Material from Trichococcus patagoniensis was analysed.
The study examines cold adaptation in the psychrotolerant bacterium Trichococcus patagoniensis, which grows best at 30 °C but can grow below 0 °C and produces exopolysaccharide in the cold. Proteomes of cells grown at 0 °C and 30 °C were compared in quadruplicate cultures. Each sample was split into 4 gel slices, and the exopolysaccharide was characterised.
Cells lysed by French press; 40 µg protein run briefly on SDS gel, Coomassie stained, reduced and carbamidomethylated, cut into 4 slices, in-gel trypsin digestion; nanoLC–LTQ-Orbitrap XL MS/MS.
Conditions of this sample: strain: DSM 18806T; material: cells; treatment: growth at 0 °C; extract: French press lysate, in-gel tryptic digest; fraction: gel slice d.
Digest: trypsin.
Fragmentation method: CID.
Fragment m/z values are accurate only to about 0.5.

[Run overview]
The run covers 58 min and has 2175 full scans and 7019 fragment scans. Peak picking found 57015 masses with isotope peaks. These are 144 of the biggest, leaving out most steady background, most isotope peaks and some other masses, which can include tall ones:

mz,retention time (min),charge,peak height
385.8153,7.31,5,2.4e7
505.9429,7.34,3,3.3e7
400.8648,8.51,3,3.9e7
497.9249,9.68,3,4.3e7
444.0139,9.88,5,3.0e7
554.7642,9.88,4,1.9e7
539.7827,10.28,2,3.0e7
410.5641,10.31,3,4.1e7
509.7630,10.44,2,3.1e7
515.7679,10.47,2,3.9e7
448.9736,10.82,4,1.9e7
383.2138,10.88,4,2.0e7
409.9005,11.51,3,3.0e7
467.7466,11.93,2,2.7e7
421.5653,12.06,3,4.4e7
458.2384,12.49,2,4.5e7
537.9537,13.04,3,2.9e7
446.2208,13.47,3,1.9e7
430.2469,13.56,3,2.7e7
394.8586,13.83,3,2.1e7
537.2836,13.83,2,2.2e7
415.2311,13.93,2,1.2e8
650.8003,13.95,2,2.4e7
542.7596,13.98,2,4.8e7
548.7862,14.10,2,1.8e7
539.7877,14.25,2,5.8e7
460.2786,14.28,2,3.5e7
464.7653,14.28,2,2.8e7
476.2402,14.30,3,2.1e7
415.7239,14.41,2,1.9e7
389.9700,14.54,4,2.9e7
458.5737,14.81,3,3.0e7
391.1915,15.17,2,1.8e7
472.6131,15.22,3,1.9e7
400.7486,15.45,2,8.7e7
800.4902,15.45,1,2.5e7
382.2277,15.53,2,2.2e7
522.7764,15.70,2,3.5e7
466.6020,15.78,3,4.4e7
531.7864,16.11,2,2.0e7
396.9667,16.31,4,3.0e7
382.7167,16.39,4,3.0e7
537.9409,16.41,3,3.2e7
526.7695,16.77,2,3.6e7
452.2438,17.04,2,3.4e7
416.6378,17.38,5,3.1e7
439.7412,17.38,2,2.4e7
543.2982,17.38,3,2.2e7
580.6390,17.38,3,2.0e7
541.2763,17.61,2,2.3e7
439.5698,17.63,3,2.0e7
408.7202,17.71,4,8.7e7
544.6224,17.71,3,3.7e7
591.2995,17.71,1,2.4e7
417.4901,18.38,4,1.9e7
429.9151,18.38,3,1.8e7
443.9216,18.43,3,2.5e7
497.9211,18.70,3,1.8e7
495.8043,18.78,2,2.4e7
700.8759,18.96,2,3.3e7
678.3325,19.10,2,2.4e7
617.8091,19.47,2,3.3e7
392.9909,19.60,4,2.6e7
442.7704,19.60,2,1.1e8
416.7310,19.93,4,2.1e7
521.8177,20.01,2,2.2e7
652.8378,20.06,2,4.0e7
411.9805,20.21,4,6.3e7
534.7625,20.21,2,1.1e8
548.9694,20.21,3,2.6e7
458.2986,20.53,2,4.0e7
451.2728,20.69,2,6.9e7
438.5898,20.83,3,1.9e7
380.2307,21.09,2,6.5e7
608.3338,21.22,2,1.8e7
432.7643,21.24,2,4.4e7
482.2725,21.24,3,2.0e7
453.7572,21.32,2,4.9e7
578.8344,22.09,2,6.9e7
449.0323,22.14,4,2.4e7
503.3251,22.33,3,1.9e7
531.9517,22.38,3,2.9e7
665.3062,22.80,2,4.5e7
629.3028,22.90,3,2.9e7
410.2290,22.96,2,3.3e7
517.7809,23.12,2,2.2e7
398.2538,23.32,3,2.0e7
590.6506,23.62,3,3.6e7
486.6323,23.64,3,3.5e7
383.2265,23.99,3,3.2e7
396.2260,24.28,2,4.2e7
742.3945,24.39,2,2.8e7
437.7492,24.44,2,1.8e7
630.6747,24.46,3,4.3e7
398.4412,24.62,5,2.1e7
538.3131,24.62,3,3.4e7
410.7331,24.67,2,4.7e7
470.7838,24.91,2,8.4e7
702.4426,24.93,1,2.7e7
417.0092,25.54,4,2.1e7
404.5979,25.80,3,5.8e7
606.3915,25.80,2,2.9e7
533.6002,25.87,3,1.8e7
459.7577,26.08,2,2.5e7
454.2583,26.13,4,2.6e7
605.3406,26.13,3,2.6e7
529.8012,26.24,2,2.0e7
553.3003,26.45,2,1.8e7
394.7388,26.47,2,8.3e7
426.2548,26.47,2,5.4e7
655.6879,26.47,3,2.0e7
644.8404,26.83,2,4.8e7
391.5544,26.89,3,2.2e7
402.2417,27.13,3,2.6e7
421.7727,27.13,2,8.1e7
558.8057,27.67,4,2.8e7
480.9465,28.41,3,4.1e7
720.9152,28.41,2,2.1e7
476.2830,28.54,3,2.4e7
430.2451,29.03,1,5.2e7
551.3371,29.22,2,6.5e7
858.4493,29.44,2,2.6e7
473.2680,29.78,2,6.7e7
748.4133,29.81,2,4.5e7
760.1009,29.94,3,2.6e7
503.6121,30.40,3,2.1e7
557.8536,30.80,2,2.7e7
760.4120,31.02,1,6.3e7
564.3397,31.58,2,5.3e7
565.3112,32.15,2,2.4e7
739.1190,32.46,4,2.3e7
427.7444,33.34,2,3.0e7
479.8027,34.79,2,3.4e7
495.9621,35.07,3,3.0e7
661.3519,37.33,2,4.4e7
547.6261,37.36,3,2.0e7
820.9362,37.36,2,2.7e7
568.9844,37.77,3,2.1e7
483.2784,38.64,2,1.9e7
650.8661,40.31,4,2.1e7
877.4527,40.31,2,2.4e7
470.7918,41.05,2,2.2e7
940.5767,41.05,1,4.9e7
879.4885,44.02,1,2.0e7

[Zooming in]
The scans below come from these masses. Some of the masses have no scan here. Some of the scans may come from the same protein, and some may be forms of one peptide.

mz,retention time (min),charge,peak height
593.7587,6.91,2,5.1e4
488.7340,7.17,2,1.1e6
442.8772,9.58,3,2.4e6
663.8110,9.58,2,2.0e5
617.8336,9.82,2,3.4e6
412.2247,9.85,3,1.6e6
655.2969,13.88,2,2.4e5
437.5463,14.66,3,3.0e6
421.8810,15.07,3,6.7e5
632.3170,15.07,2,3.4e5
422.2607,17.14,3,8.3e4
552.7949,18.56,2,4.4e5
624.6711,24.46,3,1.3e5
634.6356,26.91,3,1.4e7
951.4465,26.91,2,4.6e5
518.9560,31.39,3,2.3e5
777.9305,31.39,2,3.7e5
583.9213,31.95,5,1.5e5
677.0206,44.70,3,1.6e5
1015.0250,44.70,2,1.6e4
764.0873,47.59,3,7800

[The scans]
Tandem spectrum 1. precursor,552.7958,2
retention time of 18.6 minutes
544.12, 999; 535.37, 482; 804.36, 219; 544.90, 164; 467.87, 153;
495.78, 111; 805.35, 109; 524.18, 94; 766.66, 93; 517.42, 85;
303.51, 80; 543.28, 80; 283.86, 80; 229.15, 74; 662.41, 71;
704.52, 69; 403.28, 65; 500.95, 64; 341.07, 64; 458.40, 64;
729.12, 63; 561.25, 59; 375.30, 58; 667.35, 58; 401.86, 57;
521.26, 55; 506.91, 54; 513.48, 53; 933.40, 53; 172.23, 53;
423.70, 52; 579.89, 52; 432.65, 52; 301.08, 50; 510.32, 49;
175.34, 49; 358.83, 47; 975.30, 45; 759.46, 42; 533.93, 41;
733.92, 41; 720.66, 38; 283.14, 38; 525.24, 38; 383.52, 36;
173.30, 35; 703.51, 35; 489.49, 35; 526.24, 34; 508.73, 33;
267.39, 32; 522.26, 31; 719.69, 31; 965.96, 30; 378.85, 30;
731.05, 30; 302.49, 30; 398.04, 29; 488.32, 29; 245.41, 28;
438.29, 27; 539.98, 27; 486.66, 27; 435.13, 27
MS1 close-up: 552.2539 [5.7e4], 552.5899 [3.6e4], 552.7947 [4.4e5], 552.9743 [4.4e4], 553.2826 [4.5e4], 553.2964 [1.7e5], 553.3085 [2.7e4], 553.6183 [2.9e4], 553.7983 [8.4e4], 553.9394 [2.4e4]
Shortlist:
1. NGETWTIKR	99%
From: Uncharacterized protein (C8U37_10779, A0A2T5ILL4)
Interpreted peaks:
172.23 → b2
283.14 → b3-H2O
301.08 → b3
495.78 → y8^2
517.42 → y4
544.12 → p-H2O^2
703.51 → y5
804.36 → y6
805.35 → y6 13C

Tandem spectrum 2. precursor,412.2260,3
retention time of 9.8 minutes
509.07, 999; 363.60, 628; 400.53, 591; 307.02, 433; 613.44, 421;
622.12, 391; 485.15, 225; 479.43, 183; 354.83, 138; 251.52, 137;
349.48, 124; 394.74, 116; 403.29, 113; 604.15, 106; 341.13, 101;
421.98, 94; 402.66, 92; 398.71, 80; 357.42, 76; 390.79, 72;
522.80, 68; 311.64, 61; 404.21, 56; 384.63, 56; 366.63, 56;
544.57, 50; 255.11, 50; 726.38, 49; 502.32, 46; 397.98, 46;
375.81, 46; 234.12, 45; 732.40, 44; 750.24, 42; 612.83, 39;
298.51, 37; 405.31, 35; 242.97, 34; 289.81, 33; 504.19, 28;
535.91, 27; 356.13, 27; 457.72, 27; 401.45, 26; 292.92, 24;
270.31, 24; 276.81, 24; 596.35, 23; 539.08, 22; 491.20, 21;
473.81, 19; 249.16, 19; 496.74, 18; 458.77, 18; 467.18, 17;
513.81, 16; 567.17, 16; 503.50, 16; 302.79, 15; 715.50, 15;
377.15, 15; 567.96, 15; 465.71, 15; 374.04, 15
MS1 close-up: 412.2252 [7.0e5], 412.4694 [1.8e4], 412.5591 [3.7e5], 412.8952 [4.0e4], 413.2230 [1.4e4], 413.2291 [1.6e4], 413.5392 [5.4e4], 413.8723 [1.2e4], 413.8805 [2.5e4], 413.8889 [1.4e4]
Shortlist:
1. RISQQLSQM[Oxidation]K	99%
From: Large ribosomal subunit protein bL35 (rpmI, A0A2T5IR04)
Interpreted peaks:
307.02 → b5^2
311.64 → y5^2
354.83 → b6-H2O^2
363.60 → b6^2
375.81 → y6^2
398.71 → b7-NH3^2 or b7-H2O^2
421.98 → y3
485.15 → b4
509.07 → y4
604.15 → y5-H2O
613.44 → b5
622.12 → y5
726.38 → b6
750.24 → y6

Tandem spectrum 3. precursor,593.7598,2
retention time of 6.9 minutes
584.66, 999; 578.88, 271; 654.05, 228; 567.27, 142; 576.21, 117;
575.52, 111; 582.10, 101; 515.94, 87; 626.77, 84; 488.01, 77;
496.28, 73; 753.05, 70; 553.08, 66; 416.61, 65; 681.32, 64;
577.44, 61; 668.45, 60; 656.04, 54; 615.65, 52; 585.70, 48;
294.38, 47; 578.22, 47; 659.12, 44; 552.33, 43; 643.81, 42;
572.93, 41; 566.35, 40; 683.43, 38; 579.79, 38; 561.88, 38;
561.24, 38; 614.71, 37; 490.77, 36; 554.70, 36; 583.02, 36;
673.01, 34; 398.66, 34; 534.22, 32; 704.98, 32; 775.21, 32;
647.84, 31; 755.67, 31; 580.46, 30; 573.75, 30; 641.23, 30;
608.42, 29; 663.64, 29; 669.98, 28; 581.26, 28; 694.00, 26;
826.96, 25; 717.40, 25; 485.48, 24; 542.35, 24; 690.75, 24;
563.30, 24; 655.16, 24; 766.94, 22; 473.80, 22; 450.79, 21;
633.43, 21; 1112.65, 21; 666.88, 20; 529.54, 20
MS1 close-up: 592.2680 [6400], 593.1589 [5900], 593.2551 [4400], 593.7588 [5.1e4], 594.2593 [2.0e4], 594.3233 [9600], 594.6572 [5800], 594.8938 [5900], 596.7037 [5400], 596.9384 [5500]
Shortlist:
1. QASM[Oxidation]VSASDM[Oxidation]K	99%
From: Large ribosomal subunit protein bL35 (rpmI, A0A2T5IR04)
Interpreted peaks:
496.28 → y4
567.27 → y5
584.66 → p-H2O^2
654.05 → y6
655.16 → y6 13C

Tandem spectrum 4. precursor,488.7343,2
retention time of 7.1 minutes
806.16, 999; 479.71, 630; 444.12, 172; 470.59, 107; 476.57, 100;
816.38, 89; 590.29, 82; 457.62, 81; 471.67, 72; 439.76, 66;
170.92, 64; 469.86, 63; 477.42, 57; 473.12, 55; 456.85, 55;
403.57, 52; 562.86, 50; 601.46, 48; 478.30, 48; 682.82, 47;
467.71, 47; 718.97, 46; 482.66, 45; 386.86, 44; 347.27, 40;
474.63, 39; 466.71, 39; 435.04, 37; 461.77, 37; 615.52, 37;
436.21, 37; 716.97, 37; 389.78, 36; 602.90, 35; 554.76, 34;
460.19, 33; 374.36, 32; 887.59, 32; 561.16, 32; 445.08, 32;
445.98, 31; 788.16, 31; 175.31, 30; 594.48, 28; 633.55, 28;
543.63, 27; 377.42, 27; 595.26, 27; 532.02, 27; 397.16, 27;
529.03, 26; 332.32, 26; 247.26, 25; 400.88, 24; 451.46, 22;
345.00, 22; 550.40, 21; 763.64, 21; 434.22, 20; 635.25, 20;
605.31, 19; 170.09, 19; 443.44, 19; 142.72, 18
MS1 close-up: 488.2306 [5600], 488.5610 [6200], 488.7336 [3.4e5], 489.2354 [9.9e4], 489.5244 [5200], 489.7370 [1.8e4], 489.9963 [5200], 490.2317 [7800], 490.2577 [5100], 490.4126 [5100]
Shortlist:
1. AVSEKDGEAA	99%
From: Large ribosomal subunit protein uL10 (rplJ, A0A2T5IJD6)
Interpreted peaks:
170.92 → b2
479.71 → p-H2O^2
590.29 → y6
806.16 → y8
816.38 → b8

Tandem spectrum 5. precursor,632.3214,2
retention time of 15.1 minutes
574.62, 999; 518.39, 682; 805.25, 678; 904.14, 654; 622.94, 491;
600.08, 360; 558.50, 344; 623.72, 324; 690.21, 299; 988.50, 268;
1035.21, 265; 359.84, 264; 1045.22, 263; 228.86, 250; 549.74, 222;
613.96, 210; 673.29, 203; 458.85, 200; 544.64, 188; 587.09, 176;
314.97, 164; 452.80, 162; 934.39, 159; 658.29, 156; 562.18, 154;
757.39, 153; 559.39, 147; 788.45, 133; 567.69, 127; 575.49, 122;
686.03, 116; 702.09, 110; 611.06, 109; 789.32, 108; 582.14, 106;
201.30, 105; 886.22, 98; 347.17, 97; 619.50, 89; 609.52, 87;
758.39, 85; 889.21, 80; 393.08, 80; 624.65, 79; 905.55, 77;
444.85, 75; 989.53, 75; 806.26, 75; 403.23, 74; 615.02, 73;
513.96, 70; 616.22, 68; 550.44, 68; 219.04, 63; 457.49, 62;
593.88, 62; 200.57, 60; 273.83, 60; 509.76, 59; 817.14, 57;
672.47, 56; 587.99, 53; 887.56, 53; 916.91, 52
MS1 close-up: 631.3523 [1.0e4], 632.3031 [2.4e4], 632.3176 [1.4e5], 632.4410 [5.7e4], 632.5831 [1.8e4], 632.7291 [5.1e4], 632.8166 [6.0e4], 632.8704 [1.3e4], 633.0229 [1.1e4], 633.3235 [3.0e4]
Shortlist:
1. DLMVDQSKKAE	99%
From: Large-conductance mechanosensitive channel (mscL, A0A2T5IFN9)
Interpreted peaks:
219.04 → y2
228.86 → b2
347.17 → y3
359.84 → b3
403.23 → y7^2
452.80 → y8^2
458.85 → b4
518.39 → y9^2
558.50 → b10^2
562.18 → y5
574.62 → y10^2
622.94 → p-H2O^2
690.21 → y6
702.09 → b6
805.25 → y7
806.26 → y7 13C
886.22 → y8-H2O
904.14 → y8
1035.21 → y9
1045.22 → b9

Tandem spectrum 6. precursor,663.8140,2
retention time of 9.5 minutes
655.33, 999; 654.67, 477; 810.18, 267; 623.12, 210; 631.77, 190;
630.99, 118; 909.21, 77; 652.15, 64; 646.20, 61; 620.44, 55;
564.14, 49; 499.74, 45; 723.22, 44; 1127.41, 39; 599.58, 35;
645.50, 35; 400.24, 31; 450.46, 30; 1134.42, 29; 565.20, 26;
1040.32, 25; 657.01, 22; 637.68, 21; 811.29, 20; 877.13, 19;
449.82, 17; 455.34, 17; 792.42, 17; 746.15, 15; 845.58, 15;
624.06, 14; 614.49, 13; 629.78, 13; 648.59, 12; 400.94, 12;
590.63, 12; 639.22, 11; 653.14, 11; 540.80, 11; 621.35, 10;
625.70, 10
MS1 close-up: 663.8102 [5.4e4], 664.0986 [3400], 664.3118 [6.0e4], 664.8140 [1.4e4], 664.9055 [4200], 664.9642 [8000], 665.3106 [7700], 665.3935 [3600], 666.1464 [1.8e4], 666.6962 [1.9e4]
Shortlist:
1. QASMVSASDM[Oxidation]KR	99%
From: Large ribosomal subunit protein bL35 (rpmI, A0A2T5IR04)
Interpreted peaks:
564.14 → y10^2
599.58 → y11^2
652.15 → y5
653.14 → y5 13C
654.67 → p-H2O^2
657.01 → b7-H2O
723.22 → y6
810.18 → y7
811.29 → y7 13C
909.21 → y8
1040.32 → y9
1127.41 → y10
1134.42 → b11-H2O

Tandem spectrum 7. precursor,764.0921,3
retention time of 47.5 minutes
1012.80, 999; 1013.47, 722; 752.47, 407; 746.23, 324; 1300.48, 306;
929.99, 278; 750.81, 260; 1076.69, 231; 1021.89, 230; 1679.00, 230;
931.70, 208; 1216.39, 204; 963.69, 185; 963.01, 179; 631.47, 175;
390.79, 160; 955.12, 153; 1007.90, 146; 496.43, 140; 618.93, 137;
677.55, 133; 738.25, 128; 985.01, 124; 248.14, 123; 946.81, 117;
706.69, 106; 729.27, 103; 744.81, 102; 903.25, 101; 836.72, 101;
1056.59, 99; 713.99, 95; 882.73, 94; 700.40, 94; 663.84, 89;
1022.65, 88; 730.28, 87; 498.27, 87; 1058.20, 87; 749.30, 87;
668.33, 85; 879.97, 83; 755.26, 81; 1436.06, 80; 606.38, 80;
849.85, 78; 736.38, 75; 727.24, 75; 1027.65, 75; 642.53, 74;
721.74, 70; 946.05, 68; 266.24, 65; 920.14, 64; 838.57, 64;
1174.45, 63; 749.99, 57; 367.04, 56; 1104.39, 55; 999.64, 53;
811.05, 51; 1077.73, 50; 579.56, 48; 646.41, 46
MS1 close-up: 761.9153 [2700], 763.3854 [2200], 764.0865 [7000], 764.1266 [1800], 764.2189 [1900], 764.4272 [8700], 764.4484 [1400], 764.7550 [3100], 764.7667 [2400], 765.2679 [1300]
Shortlist:
1. HQVSPEAIQIIQDLVKQDTK	99%
From: Cof subfamily protein (Haloacid dehalogenase superfamily)/HAD superfamily hydrolase (TIGR01484 family) (C8U37_11262, A0A2T5IIY2)
Interpreted peaks:
618.93 → y5
663.84 → b12-H2O^2
749.30 → b7
836.72 → b15^2
920.14 → y16^2
946.05 → y8
963.69 → y17^2
1012.80 → y18^2
1021.89 → b18^2
1076.69 → y19^2
1216.39 → b11
1300.48 → y11

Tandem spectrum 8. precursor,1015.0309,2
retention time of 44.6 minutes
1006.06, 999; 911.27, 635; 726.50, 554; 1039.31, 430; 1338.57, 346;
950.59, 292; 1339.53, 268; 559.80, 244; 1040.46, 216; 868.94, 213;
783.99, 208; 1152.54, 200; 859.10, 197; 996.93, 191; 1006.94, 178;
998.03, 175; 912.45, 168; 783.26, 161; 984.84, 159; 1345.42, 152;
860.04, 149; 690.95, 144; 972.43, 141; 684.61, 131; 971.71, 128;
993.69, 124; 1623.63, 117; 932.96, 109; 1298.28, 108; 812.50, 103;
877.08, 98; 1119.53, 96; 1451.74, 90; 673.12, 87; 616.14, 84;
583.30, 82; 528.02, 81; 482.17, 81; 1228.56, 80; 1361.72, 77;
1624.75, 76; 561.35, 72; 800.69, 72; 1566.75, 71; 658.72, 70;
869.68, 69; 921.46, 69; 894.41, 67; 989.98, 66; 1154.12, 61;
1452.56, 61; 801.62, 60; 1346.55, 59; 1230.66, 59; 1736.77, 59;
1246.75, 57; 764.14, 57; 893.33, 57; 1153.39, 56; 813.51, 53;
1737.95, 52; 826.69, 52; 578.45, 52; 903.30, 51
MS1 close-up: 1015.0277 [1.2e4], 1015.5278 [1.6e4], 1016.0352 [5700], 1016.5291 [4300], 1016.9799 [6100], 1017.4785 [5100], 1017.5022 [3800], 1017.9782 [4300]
Shortlist:
1. EYIGDLWIKQVTTSYGR	99%
From: Uncharacterized protein (C8U37_10779, A0A2T5ILL4)
Interpreted peaks:
482.17 → y4
583.30 → y5
673.12 → b6-H2O
690.95 → b6
726.50 → y12^2
783.26 → y7
783.99 → y13^2
812.50 → y14^2
859.10 → b7-H2O
868.94 → y15^2
877.08 → b7
893.33 → y8-H2O
894.41 → y8-NH3
911.27 → y8
912.45 → y8 13C
950.59 → y16^2
972.43 → b8-H2O
1006.06 → p-H2O^2
1039.31 → y9
1040.46 → y9 13C
1152.54 → y10
1153.39 → y10 13C
1228.56 → b10-H2O
1246.75 → b10
1338.57 → y11
1339.53 → y11 13C
1345.42 → b11
1346.55 → b11 13C
1451.74 → y12
1452.56 → y12 13C
1566.75 → y13
1623.63 → y14
1624.75 → y14 13C
1736.77 → y15
1737.95 → y15 13C

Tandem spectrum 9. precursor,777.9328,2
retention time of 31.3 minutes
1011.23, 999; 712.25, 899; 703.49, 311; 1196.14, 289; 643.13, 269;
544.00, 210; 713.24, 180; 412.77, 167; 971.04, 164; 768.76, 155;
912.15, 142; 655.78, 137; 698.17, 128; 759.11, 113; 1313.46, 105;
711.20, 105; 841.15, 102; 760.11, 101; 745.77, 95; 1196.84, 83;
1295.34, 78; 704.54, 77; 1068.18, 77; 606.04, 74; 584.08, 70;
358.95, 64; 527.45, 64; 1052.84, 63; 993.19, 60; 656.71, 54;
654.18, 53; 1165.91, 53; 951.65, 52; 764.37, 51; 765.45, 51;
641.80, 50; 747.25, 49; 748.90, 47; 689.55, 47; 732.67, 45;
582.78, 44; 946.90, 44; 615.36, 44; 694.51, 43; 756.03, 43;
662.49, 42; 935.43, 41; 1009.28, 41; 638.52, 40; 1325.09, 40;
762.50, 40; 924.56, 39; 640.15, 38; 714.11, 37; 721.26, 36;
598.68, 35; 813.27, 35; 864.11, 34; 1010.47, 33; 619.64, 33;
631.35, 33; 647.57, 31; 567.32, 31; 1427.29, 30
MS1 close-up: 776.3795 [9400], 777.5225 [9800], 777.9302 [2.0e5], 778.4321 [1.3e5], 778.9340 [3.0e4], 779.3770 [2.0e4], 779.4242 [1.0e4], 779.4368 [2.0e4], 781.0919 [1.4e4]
Shortlist:
1. IQENVEKAVGQNIL	99%
From: V/A-type H+-transporting ATPase subunit F (C8U37_101253, A0A2T5IRG7)
Interpreted peaks:
358.95 → y3
544.00 → y5
584.08 → b5
643.13 → y6
655.78 → b12^2
712.25 → b13^2 or y13-H2O^2
721.26 → y13^2
768.76 → p-H2O^2
813.27 → a7
841.15 → b7
912.15 → b8
993.19 → b9-H2O
1011.23 → b9
1068.18 → b10
1295.34 → y12-H2O
1313.46 → y12

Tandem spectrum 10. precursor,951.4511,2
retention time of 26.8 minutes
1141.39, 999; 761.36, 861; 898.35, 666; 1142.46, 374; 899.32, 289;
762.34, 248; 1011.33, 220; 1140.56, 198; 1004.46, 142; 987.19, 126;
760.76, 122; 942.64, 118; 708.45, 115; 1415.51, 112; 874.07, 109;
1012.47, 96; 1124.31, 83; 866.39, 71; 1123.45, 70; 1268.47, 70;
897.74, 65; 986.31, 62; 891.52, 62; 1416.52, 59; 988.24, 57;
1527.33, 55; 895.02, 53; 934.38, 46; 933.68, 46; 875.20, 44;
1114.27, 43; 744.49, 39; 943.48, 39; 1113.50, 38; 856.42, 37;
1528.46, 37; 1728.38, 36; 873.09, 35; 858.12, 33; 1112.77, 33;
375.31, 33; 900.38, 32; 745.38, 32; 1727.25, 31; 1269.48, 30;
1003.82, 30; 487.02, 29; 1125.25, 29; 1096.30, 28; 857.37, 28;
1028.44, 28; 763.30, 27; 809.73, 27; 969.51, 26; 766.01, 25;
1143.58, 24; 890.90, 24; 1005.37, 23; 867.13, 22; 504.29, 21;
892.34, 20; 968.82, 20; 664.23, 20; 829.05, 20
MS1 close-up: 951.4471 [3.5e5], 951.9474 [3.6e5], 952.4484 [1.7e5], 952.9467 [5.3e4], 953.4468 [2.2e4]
Shortlist:
1. IGNSDFQEIHPC[Carbamidomethyl]ESLR	99%
From: Uncharacterized protein (C8U37_10779, A0A2T5ILL4)
Interpreted peaks:
375.31 → y3
504.29 → y4
664.23 → y5
708.45 → y11^2
761.36 → y6
766.01 → y12^2
866.39 → y14^2
891.52 → b8
892.34 → b8 13C
895.02 → y15^2
898.35 → y7
899.32 → y7 13C
942.64 → p-H2O^2
986.31 → b9-H2O
1004.46 → b9
1005.37 → b9 13C
1011.33 → y8
1012.47 → y8 13C
1113.50 → a10
1124.31 → b10-NH3
1125.25 → b10-NH3 13C
1140.56 → y9
1141.39 → b10
1142.46 → b10 13C
1268.47 → y10
1269.48 → y10 13C
1415.51 → y11
1416.52 → y11 13C

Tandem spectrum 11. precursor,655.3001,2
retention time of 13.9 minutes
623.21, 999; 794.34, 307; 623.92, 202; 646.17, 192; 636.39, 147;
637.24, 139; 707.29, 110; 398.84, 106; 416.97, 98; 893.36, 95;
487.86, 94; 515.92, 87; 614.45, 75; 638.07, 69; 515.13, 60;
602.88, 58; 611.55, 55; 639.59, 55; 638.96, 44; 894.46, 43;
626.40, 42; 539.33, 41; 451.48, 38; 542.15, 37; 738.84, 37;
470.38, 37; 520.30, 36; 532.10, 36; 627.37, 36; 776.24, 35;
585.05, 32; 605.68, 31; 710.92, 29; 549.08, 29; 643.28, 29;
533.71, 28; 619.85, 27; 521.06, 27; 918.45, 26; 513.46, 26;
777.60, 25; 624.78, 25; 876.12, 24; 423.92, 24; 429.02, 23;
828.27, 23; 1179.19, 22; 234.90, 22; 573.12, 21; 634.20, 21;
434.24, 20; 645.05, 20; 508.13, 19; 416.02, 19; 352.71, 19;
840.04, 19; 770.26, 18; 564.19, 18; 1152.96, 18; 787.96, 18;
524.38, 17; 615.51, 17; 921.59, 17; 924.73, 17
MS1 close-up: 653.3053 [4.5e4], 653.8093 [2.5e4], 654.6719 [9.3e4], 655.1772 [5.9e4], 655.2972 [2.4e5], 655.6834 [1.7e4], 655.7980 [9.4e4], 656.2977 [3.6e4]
Shortlist:
1. [Gln->pyro-Glu]-QASM[Oxidation]VSASDMKR	99%
From: Large ribosomal subunit protein bL35 (rpmI, A0A2T5IR04)
Interpreted peaks:
398.84 → b4-H2O
416.97 → b4
434.24 → y3
515.92 → b5
532.10 → y4-NH3
549.08 → y4
585.05 → b6-H2O
636.39 → y5
646.17 → p-H2O^2
707.29 → y6
776.24 → y7-H2O
794.34 → y7
876.12 → b9
893.36 → y8
894.46 → y8 13C

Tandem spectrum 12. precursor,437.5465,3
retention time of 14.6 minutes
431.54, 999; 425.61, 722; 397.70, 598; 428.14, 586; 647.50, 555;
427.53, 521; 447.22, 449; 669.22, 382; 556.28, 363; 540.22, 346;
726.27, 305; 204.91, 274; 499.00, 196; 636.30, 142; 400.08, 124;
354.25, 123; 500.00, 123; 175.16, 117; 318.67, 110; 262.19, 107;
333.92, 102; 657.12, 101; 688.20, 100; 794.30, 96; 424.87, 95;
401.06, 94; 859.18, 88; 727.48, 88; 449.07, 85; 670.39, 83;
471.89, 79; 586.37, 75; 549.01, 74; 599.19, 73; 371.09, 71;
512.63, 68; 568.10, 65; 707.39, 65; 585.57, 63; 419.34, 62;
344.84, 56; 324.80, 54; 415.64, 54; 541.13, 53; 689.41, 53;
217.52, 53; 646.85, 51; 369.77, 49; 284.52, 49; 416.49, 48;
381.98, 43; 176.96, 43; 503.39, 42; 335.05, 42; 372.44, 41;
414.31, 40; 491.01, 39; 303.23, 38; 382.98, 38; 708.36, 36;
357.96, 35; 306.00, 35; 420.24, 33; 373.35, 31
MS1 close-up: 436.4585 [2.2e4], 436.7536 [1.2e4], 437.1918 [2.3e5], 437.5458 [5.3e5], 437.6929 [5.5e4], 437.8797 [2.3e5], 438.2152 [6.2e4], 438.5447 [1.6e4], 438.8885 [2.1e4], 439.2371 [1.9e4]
Against scan 6, this peptide measures about 16.00 Da lighter. Shifted by that mass, divided by the ion's charge: that scan's y5 to 636.30, y6 to 707.39, y7 to 794.30, y10^2 to 556.28.
Shortlist:
1. QASMVSASDMKR	99%
From: Large ribosomal subunit protein bL35 (rpmI, A0A2T5IR04)
Interpreted peaks:
175.16 → y1
303.23 → y2
318.67 → y5^2
354.25 → y6^2
397.70 → y7^2
400.08 → b4-H2O
431.54 → p-H2O^3
447.22 → y8^2
556.28 → y10^2
636.30 → y5
707.39 → y6
708.36 → y6 13C
794.30 → y7

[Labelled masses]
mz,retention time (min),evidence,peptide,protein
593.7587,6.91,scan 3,QASM[Oxidation]VSASDM[Oxidation]K,rpmI
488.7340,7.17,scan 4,AVSEKDGEAA,rplJ
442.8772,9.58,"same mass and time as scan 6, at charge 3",QASMVSASDM[Oxidation]KR,rpmI
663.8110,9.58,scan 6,QASMVSASDM[Oxidation]KR,rpmI
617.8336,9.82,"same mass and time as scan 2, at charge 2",RISQQLSQM[Oxidation]K,rpmI
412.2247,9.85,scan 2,RISQQLSQM[Oxidation]K,rpmI
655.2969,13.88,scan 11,[Gln->pyro-Glu]-QASM[Oxidation]VSASDMKR,rpmI
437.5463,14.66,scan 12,QASMVSASDMKR,rpmI
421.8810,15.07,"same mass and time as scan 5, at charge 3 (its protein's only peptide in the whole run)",DLMVDQSKKAE,mscL (rests on one peptide)
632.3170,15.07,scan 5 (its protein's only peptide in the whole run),DLMVDQSKKAE,mscL (rests on one peptide)
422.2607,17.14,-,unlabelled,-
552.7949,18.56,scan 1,NGETWTIKR,Uncharacterized protein (A0A2T5ILL4)
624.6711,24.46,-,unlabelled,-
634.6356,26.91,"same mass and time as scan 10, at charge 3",IGNSDFQEIHPC[Carbamidomethyl]ESLR,Uncharacterized protein (A0A2T5ILL4)
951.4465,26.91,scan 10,IGNSDFQEIHPC[Carbamidomethyl]ESLR,Uncharacterized protein (A0A2T5ILL4)
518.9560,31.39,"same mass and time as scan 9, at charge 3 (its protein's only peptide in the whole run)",IQENVEKAVGQNIL,V/A-type H+-transporting ATPase subunit F (A0A2T5IRG7) (rests on one peptide)
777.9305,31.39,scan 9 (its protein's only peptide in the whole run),IQENVEKAVGQNIL,V/A-type H+-transporting ATPase subunit F (A0A2T5IRG7) (rests on one peptide)
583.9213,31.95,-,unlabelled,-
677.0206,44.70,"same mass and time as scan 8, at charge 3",EYIGDLWIKQVTTSYGR,Uncharacterized protein (A0A2T5ILL4)
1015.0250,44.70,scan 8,EYIGDLWIKQVTTSYGR,Uncharacterized protein (A0A2T5ILL4)
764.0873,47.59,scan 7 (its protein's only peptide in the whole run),HQVSPEAIQIIQDLVKQDTK,Cof subfamily protein (Haloacid dehalogenase superfamily)/HAD superfamily hydrolase (TIGR01484 family) (A0A2T5IIY2) (rests on one peptide)

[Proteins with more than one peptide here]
- Scans 1, 8 and 10: 3 peptides of Uncharacterized protein (C8U37_10779, A0A2T5ILL4). These scans cover residues 14-55 of its 158 residues.
- Scans 2, 3, 6, 11 and 12: 3 peptides of Large ribosomal subunit protein bL35 (rpmI, A0A2T5IR04). These scans cover residues 46-66 of its 66 residues.